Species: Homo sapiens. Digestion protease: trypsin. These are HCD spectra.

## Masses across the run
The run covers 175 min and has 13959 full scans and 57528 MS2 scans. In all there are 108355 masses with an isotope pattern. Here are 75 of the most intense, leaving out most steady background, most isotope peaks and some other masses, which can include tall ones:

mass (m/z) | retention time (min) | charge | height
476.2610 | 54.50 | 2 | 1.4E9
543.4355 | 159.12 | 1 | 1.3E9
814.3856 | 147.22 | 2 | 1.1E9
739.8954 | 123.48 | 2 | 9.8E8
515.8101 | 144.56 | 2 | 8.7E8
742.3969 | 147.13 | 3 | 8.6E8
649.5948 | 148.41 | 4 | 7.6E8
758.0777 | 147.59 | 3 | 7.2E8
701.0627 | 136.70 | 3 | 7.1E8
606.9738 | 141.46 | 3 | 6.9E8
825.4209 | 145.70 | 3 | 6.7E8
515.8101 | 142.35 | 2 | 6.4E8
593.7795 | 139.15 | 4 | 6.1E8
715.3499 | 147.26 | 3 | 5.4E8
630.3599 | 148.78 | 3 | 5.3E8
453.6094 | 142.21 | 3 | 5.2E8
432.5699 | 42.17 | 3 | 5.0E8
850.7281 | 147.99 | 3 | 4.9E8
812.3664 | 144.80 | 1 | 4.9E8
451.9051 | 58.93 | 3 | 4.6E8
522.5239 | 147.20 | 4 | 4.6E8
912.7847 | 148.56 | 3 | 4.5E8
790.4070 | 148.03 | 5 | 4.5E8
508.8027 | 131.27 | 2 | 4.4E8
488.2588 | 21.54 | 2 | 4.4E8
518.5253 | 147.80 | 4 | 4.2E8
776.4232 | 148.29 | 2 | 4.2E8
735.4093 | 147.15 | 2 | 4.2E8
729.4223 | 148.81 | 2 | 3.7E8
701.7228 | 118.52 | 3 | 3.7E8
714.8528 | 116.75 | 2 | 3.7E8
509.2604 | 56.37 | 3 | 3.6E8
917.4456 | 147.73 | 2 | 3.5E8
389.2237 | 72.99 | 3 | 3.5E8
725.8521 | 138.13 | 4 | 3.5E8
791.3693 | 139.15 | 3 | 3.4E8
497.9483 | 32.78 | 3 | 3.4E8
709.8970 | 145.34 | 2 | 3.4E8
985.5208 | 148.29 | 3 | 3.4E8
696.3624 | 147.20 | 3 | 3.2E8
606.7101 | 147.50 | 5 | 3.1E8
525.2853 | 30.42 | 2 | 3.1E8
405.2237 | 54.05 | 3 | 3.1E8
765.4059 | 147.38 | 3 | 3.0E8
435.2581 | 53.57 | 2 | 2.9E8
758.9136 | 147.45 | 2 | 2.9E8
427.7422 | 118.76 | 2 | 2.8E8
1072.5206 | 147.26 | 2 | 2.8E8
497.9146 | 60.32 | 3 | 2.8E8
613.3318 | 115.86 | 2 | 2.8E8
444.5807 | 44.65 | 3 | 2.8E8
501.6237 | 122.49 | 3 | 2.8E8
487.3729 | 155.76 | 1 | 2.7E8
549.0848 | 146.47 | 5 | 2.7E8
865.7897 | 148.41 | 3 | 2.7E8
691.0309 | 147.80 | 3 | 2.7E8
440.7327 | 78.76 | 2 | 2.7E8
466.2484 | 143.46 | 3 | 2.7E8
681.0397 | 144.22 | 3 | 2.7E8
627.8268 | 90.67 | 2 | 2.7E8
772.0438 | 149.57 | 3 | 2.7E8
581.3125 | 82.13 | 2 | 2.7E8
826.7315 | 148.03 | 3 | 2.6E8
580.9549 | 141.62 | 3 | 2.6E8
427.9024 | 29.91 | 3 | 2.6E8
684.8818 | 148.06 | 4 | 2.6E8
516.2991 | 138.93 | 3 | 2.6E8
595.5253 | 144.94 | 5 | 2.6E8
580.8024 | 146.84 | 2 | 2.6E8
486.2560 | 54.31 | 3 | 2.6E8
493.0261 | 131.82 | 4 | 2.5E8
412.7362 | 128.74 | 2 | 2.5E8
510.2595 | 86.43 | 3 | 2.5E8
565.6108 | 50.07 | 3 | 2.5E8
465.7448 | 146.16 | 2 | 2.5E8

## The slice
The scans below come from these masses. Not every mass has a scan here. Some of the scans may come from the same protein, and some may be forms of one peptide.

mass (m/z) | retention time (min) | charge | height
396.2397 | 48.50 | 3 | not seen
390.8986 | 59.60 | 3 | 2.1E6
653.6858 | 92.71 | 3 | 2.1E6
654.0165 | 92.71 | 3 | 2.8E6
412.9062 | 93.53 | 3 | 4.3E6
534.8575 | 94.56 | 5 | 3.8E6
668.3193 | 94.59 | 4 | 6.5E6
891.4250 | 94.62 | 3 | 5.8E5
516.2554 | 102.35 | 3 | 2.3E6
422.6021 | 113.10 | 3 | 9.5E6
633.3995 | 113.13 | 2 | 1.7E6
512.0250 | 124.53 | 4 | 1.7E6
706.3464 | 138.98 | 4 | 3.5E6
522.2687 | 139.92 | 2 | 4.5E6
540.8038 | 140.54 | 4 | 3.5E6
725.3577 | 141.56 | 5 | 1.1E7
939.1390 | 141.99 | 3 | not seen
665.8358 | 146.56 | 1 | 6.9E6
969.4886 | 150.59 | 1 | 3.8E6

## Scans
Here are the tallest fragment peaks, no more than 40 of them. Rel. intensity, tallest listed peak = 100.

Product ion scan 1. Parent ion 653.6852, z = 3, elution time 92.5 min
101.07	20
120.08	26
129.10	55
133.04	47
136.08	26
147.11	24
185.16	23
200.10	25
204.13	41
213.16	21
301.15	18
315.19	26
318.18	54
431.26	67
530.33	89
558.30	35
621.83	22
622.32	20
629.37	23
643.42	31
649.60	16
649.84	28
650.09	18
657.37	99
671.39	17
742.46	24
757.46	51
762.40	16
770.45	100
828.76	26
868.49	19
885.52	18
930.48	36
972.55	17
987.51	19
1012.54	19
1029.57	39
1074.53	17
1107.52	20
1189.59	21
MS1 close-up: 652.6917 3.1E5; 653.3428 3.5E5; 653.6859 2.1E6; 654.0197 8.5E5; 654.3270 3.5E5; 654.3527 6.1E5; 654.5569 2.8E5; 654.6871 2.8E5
Suggested sequence: VSRQSVLC(cam)GSQNIVLNGK
Certainty: 0.99
Source protein: Dynactin subunit 5 (DCTN5, Q9BTE1)
Ion assignments:
  147.11 y1
  204.13 y2
  318.18 y3
  431.26 y4
  530.33 y5
  643.42 y6
  757.46 y7
  885.52 y8
  972.55 y9
  1029.57 y10
  1189.59 y11
  558.30 b5
  657.37 b6
  770.45 b7
  930.48 b8
  987.51 b9
  1074.53 b10
  129.10 y1-H2O
  301.15 y3-NH3
  868.49 y8-NH3
  1012.54 y10-NH3
  629.37 a6
  742.46 a7
  185.16 int(VL-CO)
  213.16 int(VL)
  101.07 immonium Q
  133.04 immonium C(cam)

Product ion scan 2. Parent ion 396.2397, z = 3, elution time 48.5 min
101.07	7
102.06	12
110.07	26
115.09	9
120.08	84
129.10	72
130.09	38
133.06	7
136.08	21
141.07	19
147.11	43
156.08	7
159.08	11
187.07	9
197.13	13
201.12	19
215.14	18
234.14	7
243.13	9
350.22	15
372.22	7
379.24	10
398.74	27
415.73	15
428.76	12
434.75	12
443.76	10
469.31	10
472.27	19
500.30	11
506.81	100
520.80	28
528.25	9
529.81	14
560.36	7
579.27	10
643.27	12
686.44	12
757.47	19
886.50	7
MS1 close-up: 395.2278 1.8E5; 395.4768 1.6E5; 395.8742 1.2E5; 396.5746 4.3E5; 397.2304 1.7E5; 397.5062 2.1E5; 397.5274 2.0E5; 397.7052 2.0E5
Suggested sequence: SRSVIRPPFK
Certainty: 0.75
Source protein: Dynactin subunit 5 (DCTN5, Q9BTE1), if the peptide is right
Ion assignments:
  147.11 y1
  757.47 y6
  379.24 y6^2
  350.22 b6^2
  398.74 b7^2
  520.80 b9^2
  129.10 y1-H2O
  130.09 y1-NH3
  120.08 immonium F

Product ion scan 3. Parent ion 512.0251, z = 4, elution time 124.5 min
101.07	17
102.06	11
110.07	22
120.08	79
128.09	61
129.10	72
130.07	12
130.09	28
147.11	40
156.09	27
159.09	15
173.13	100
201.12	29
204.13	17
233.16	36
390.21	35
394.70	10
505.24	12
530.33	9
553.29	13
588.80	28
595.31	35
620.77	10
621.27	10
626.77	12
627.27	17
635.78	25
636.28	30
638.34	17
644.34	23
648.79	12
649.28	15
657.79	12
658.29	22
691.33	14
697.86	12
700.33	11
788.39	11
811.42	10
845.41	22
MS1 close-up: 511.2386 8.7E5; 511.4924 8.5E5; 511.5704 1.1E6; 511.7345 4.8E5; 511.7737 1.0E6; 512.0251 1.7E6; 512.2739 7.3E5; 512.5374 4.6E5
Suggested sequence: LFHRFLQEKGPSVDWGK as its M+1 isotope
Certainty: 0.99
Source protein: UTP--glucose-1-phosphate uridylyltransferase (UGP2, Q16851)
Ion assignments:
  147.11 y1
  204.13 y2
  390.21 y3
  505.24 y4
  691.33 y6
  788.39 y7
  394.70 y7^2
  845.41 y8
  595.31 y15^3
  644.34 y16^3
  129.10 y1-H2O
  130.09 y1-NH3
  233.16 a2
  101.07 immonium Q
  102.06 immonium E
  110.07 immonium H
  120.08 immonium F
  159.09 immonium W

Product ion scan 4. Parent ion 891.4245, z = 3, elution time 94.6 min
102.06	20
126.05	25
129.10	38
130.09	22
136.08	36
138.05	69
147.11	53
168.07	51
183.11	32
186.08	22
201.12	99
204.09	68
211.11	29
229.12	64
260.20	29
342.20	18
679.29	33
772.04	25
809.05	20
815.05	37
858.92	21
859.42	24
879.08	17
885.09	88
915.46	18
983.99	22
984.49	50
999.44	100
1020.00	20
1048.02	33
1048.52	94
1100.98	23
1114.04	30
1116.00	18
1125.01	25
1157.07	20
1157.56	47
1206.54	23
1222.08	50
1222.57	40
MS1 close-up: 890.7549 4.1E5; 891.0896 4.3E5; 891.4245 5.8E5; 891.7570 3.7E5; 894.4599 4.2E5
Suggested sequence: EVESMGAHLN(deam)AYSTREHTAYYIK as its M+1 isotope
Certainty: 0.55
Lower-ranked matches: EVESMGAHLNAYSTREHTAYYIK as its M+2 isotope - 0.35
Source protein: Cytochrome b-c1 complex subunit 1, mitochondrial (UQCRC1, P31930)
Ion assignments under the best match:
  147.11 y1
  260.20 y2
  859.42 y14^2
  984.49 y16^2
  1020.00 y17^2
  1048.52 y18^2
  1114.04 y19^2
  1157.56 y20^2
  772.04 y20^3
  1222.08 y21^2
  815.05 y21^3
  229.12 b2
  1125.01 b20^2
  1206.54 b21^2
  129.10 y1-H2O
  130.09 y1-NH3
  211.11 b2-H2O
  999.44 b18-NH3^2
  1116.00 b20-H2O^2
  102.06 a1
  201.12 a2
  885.09 p-H2O^3
  136.08 immonium Y

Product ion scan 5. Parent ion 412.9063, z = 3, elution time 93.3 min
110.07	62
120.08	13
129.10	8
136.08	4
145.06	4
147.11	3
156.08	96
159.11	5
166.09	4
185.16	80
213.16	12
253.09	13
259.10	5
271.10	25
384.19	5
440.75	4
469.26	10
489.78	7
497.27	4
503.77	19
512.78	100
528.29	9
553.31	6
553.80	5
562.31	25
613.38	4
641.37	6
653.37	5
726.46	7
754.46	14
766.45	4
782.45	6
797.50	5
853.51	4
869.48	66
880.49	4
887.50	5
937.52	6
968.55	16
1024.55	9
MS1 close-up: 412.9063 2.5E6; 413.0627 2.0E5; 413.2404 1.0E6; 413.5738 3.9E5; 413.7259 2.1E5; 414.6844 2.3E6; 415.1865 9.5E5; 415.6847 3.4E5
Suggested sequence: IVSGNLRILDH
Certainty: 0.99
Source protein: UTP--glucose-1-phosphate uridylyltransferase (UGP2, Q16851)
Ion assignments:
  156.08 y1
  271.10 y2
  384.19 y3
  497.27 y4
  653.37 y5
  766.45 y6
  440.75 y7^2
  937.52 y8
  469.26 y8^2
  1024.55 y9
  512.78 y9^2
  562.31 y10^2
  213.16 b2
  253.09 y2-H2O
  503.77 y9-H2O^2
  553.31 y10-H2O^2
  553.80 y10-NH3^2
  185.16 a2
  145.06 int(SG)
  259.10 int(SGN)
  110.07 immonium H

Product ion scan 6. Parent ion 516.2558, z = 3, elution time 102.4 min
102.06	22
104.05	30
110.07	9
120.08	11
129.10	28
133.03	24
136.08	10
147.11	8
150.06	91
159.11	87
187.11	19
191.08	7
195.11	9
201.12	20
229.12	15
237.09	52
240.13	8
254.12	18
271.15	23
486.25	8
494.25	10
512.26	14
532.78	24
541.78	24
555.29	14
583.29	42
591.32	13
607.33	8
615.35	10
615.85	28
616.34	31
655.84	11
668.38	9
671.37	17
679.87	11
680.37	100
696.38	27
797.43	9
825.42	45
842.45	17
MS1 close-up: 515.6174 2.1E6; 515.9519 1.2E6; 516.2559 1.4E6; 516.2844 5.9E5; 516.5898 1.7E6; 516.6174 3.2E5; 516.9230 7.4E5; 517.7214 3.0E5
Suggested sequence: NRPGSALEKEVESM
Certainty: 0.99
Source protein: Cytochrome b-c1 complex subunit 1, mitochondrial (UQCRC1, P31930)
Ion assignments:
  150.06 y1
  237.09 y2
  271.15 b2
  512.26 b5
  583.29 b6
  696.38 b7
  825.42 b8
  541.78 b10^2
  591.32 b11^2
  655.84 b12^2
  254.12 b2-NH3
  494.25 b5-H2O
  532.78 b10-H2O^2
  555.29 a6
  668.38 a7
  797.43 a8
  201.12 int(EV-CO)
  229.12 int(EV)
  486.25 int(EKEV)
  102.06 immonium E
  104.05 immonium M

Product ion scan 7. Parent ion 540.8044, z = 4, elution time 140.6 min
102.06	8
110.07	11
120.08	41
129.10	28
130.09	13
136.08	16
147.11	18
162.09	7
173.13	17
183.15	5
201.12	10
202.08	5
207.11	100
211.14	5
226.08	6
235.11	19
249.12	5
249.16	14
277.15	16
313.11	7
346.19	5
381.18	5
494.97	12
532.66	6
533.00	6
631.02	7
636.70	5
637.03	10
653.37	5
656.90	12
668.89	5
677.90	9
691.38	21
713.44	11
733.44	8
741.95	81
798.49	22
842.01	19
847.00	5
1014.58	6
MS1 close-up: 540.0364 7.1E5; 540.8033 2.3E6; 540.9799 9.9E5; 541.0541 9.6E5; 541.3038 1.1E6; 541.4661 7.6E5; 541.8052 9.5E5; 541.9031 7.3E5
Suggested sequence: SFENSLGINVPRSRFLPVK
Certainty: 0.90
Source protein: UTP--glucose-1-phosphate uridylyltransferase (UGP2, Q16851)
Ion assignments:
  147.11 y1
  656.90 y11^2
  713.44 y12^2
  741.95 y13^2
  494.97 y13^3
  798.49 y14^2
  532.66 y14^3
  842.01 y15^2
  235.11 b2
  129.10 y1-H2O
  130.09 y1-NH3
  733.44 y13-NH3^2
  207.11 a2
  173.13 int(SL-CO)
  183.15 int(LP-CO)
  201.12 int(SL)
  202.08 int(NS)
  211.14 int(LP)
  102.06 immonium E
  120.08 immonium F
  533.00 y14^3 iso1

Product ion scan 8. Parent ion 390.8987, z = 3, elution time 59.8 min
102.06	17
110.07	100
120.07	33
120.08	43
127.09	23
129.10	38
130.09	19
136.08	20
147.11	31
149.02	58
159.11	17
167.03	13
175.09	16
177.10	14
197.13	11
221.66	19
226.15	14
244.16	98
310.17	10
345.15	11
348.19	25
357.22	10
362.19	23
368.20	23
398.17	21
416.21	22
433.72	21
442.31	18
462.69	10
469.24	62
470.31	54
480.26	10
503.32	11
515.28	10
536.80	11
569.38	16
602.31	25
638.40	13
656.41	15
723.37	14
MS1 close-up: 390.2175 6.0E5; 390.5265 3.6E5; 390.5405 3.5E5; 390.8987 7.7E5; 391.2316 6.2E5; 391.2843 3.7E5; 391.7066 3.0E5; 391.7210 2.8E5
Suggested sequence: LRSIVSVGDPK
Certainty: 0.99
Source protein: Serine/threonine-protein kinase PAK 1 (PAK1, Q13153) (or a close relative)
Ion assignments:
  147.11 y1
  244.16 y2
  416.21 y4
  515.28 y5
  602.31 y6
  357.22 b3
  470.31 b4
  569.38 b5
  656.41 b6
  129.10 y1-H2O
  130.09 y1-NH3
  226.15 y2-H2O
  127.09 b2-NH3^2
  638.40 b6-H2O
  442.31 a4

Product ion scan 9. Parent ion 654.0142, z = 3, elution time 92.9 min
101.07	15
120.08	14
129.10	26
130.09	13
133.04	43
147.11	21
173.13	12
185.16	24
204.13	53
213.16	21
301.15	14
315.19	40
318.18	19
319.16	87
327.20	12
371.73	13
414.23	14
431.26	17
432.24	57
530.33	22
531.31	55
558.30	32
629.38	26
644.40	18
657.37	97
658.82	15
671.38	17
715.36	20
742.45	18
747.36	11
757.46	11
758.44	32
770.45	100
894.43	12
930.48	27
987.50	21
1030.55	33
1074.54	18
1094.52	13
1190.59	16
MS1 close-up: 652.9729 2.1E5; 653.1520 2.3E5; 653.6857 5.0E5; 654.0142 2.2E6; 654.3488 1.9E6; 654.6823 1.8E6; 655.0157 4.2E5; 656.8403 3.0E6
Relative to scan 1, this peptide measures about 0.99 Da heavier. Shared peaks include scan 1's b5, b6, b7, b8, b9, b10, y1 and y2. Moved by the same mass: scan 1's y3 to 319.16, y4 to 432.24, y5 to 531.31, y6 to 644.40, y7 to 758.44.
Suggested sequence: VSRQSVLC(cam)GSQNIVLN(deam)GK
Certainty: 0.95
Source protein: Dynactin subunit 5 (DCTN5, Q9BTE1)
Ion assignments:
  147.11 y1
  204.13 y2
  319.16 y3
  432.24 y4
  531.31 y5
  644.40 y6
  758.44 y7
  1030.55 y10
  1190.59 y11
  558.30 b5
  657.37 b6
  770.45 b7
  930.48 b8
  987.50 b9
  1074.54 b10
  658.82 b12^2
  715.36 b13^2
  129.10 y1-H2O
  130.09 y1-NH3
  301.15 y3-H2O
  414.23 y4-H2O
  629.38 a6
  742.45 a7
  185.16 int(VL-CO)
  213.16 int(VL)
  327.20 int(NIV)
  101.07 immonium Q
  133.04 immonium C(cam)

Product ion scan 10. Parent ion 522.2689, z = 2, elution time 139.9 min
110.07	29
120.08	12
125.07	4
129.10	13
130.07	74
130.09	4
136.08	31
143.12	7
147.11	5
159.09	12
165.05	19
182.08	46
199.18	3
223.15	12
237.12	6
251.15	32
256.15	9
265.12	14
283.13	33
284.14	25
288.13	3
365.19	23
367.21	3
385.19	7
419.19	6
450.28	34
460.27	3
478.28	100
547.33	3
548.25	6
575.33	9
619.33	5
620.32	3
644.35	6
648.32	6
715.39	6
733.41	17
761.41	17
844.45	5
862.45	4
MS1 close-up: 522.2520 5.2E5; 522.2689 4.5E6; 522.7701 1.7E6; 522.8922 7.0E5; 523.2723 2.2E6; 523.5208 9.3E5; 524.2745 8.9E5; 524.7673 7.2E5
Suggested sequence: HLGGIPWTY
Certainty: 0.99
Source protein: Cytochrome b-c1 complex subunit 1, mitochondrial (UQCRC1, P31930)
Ion assignments:
  182.08 y1
  283.13 y2
  251.15 b2
  365.19 b4
  478.28 b5
  575.33 b6
  761.41 b7
  862.45 b8
  265.12 y2-H2O
  548.25 y4-H2O
  460.27 b5-H2O
  844.45 b8-H2O
  223.15 a2
  450.28 a5
  547.33 a6
  733.41 a7
  256.15 int(PW-CO)
  284.14 int(PW)
  288.13 int(WT)
  385.19 int(PWT)
  110.07 immonium H
  136.08 immonium Y
  159.09 immonium W

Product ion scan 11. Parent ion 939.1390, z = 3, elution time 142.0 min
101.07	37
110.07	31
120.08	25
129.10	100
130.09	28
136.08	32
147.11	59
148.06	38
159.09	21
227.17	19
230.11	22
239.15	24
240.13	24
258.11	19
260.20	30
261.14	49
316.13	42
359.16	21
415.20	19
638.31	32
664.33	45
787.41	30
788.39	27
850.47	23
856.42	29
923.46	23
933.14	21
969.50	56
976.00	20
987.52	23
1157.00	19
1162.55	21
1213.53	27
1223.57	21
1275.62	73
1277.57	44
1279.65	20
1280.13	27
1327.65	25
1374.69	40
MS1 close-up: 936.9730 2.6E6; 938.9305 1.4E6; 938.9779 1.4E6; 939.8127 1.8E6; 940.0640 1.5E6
Suggested sequence: KQLGDNEAITQEIVGC(cam)AHLENYALK as its M+1 isotope
Certainty: 0.90
Source protein: Vacuolar protein sorting-associated protein VTA1 homolog (VTA1, Q9NP79)
Ion assignments:
  147.11 y1
  260.20 y2
  850.47 y7
  987.52 y8
  1275.62 y11
  638.31 y11^2
  1374.69 y12
  923.46 y16^2
  856.42 b8
  969.50 b9
  1327.65 b12
  664.33 b12^2
  129.10 y1-H2O
  130.09 y1-NH3
  239.15 b2-H2O
  240.13 b2-NH3
  120.08 b2-H2O^2
  933.14 p-NH3^3
  230.11 int(TQ)
  258.11 int(QE)
  359.16 int(TQE)
  101.07 immonium Q
  110.07 immonium H
  136.08 immonium Y

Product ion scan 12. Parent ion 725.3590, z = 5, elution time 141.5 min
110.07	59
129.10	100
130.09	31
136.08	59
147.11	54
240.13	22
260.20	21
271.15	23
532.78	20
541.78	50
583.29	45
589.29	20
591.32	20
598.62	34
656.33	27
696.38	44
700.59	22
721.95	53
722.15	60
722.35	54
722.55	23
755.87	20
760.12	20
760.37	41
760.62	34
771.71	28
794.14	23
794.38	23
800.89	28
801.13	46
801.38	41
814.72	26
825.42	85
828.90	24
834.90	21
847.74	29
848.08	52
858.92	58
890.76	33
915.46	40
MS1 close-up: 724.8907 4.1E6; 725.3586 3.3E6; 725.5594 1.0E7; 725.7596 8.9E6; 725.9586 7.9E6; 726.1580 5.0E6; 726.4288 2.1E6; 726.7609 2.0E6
Against scan 6, this peptide measures about 2076.01 Da heavier. The peaks in common include that scan's b2, b6, b7, b8, b10^2 and b11^2.
Suggested sequence: NRPGSALEKEVESMGAHLNAYSTREHTAYYIK
Certainty: 0.90
Source protein: Cytochrome b-c1 complex subunit 1, mitochondrial (UQCRC1, P31930)
Ion assignments:
  147.11 y1
  260.20 y2
  858.92 y14^2
  915.46 y15^2
  656.33 y16^3
  771.71 y20^3
  814.72 y21^3
  847.74 y22^3
  890.76 y23^3
  271.15 b2
  583.29 b6
  696.38 b7
  825.42 b8
  541.78 b10^2
  591.32 b11^2
  828.90 b16^2
  598.62 b17^3
  129.10 y1-H2O
  130.09 y1-NH3
  532.78 b10-H2O^2
  755.87 b14-H2O^2
  721.95 p-NH3^5
  110.07 immonium H
  136.08 immonium Y
  722.15 p-NH3^5 iso1
  722.35 p-NH3^5 iso2
  722.55 p-NH3^5 iso3
  848.08 y22^3 iso1

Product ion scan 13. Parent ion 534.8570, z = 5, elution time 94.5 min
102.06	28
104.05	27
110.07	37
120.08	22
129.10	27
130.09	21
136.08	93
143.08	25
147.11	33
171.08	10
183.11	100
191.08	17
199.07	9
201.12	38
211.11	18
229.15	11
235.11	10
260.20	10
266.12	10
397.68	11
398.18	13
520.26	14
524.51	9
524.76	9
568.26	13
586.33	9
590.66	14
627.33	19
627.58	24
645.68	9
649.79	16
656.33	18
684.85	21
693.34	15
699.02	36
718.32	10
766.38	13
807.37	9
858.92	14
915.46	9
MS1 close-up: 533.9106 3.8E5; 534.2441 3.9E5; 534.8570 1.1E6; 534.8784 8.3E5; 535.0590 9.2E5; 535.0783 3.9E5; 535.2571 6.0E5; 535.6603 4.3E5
Relative to scan 12, the neutral mass is about 952.51 Da lighter. The peaks in common include scan 12's y1, y2, y14^2, y15^2 and y16^3.
Suggested sequence: EVESMGAHLNAYSTREHTAYYIK
Certainty: 0.90
Source protein: Cytochrome b-c1 complex subunit 1, mitochondrial (UQCRC1, P31930)
Ion assignments:
  147.11 y1
  260.20 y2
  586.33 y4
  684.85 y11^2
  766.38 y12^2
  858.92 y14^2
  915.46 y15^2
  656.33 y16^3
  699.02 y18^3
  129.10 y1-H2O
  130.09 y1-NH3
  211.11 b2-H2O
  102.06 a1
  201.12 a2
  235.11 int(AY)
  266.12 int(GAH)
  104.05 immonium M
  110.07 immonium H
  136.08 immonium Y

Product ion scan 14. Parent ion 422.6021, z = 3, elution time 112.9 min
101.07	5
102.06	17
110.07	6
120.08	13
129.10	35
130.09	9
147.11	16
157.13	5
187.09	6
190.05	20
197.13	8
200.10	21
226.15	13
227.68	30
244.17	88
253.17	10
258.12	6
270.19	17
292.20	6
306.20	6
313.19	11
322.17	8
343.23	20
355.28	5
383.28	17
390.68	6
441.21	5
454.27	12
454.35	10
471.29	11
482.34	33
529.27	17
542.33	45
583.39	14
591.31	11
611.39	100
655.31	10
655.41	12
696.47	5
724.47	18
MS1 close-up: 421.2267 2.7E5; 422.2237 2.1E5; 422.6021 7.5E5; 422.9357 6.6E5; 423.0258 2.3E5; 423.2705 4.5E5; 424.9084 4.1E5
Suggested sequence: LRLVEIAQVPK
Certainty: 0.99
Source protein: UTP--glucose-1-phosphate uridylyltransferase (UGP2, Q16851)
Ion assignments:
  147.11 y1
  244.17 y2
  343.23 y3
  471.29 y4
  542.33 y5
  655.41 y6
  270.19 b2
  383.28 b3
  482.34 b4
  611.39 b5
  306.20 b5^2
  724.47 b6
  129.10 y1-H2O
  130.09 y1-NH3
  226.15 y2-H2O
  454.27 y4-NH3
  253.17 b2-NH3
  355.28 a3
  454.35 a4
  583.39 a5
  696.47 a6
  197.13 int(VP)
  200.10 int(AQ)
  313.19 int(IAQ)
  101.07 immonium Q
  102.06 immonium E

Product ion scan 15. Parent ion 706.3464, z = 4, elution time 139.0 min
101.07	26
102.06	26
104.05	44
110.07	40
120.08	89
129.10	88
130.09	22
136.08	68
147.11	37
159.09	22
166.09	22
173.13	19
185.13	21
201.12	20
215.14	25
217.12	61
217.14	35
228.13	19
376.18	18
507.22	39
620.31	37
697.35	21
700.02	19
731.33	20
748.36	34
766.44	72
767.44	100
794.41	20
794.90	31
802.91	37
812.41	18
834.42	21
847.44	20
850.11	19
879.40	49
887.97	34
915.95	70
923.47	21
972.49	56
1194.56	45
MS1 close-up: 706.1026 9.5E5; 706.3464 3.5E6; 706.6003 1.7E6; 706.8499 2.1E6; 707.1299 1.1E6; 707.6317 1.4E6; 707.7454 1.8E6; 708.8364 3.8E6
Suggested sequence: VGEMETKEKPKPTPDYLMQLMNDK
Certainty: 0.90
Source protein: KH domain-containing RNA-binding protein QKI (QKI, Q96PU8)
Ion assignments:
  147.11 y1
  376.18 y3
  507.22 y4
  620.31 y5
  748.36 y6
  879.40 y7
  834.42 b15^2
  915.95 b16^2
  972.49 b17^2
  130.09 y1-NH3
  731.33 y6-NH3
  129.10 a2
  101.07 immonium Q
  102.06 immonium E
  104.05 immonium M
  136.08 immonium Y

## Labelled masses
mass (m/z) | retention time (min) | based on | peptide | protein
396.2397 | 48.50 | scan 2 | SRSVIRPPFK (uncertain) | DCTN5, if the peptide is right
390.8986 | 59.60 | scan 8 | LRSIVSVGDPK | PAK1 (or a close relative)
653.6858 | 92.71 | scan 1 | VSRQSVLC(cam)GSQNIVLNGK | DCTN5
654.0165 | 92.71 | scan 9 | VSRQSVLC(cam)GSQNIVLN(deam)GK | DCTN5
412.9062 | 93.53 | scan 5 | IVSGNLRILDH | UGP2
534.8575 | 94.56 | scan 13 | EVESMGAHLNAYSTREHTAYYIK | UQCRC1
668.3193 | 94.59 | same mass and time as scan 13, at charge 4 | EVESMGAHLNAYSTREHTAYYIK | UQCRC1
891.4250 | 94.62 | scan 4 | EVESMGAHLN(deam)AYSTREHTAYYIK as its M+1 isotope (uncertain) | UQCRC1
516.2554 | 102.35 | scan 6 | NRPGSALEKEVESM | UQCRC1
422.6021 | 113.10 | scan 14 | LRLVEIAQVPK | UGP2
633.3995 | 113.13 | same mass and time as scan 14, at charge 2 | LRLVEIAQVPK | UGP2
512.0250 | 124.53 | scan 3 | LFHRFLQEKGPSVDWGK as its M+1 isotope | UGP2
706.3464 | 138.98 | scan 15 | VGEMETKEKPKPTPDYLMQLMNDK | QKI
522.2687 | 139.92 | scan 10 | HLGGIPWTY | UQCRC1
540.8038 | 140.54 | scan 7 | SFENSLGINVPRSRFLPVK | UGP2
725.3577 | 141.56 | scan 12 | NRPGSALEKEVESMGAHLNAYSTREHTAYYIK | UQCRC1
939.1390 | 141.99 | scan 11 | KQLGDNEAITQEIVGC(cam)AHLENYALK as its M+1 isotope | VTA1
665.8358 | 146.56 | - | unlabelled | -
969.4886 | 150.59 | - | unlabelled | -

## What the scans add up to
- Scans 3, 5, 7 and 14: 4 peptides of UTP--glucose-1-phosphate uridylyltransferase (UGP2, Q16851). These scans cover residues 61-77, 302-312, 378-396 and 498-508 of its 508 residues.
- Scans 4, 6, 10, 12 and 13: 4 peptides of Cytochrome b-c1 complex subunit 1, mitochondrial (UQCRC1, P31930). These scans cover residues 103-134 and 249-257 of its 480 residues.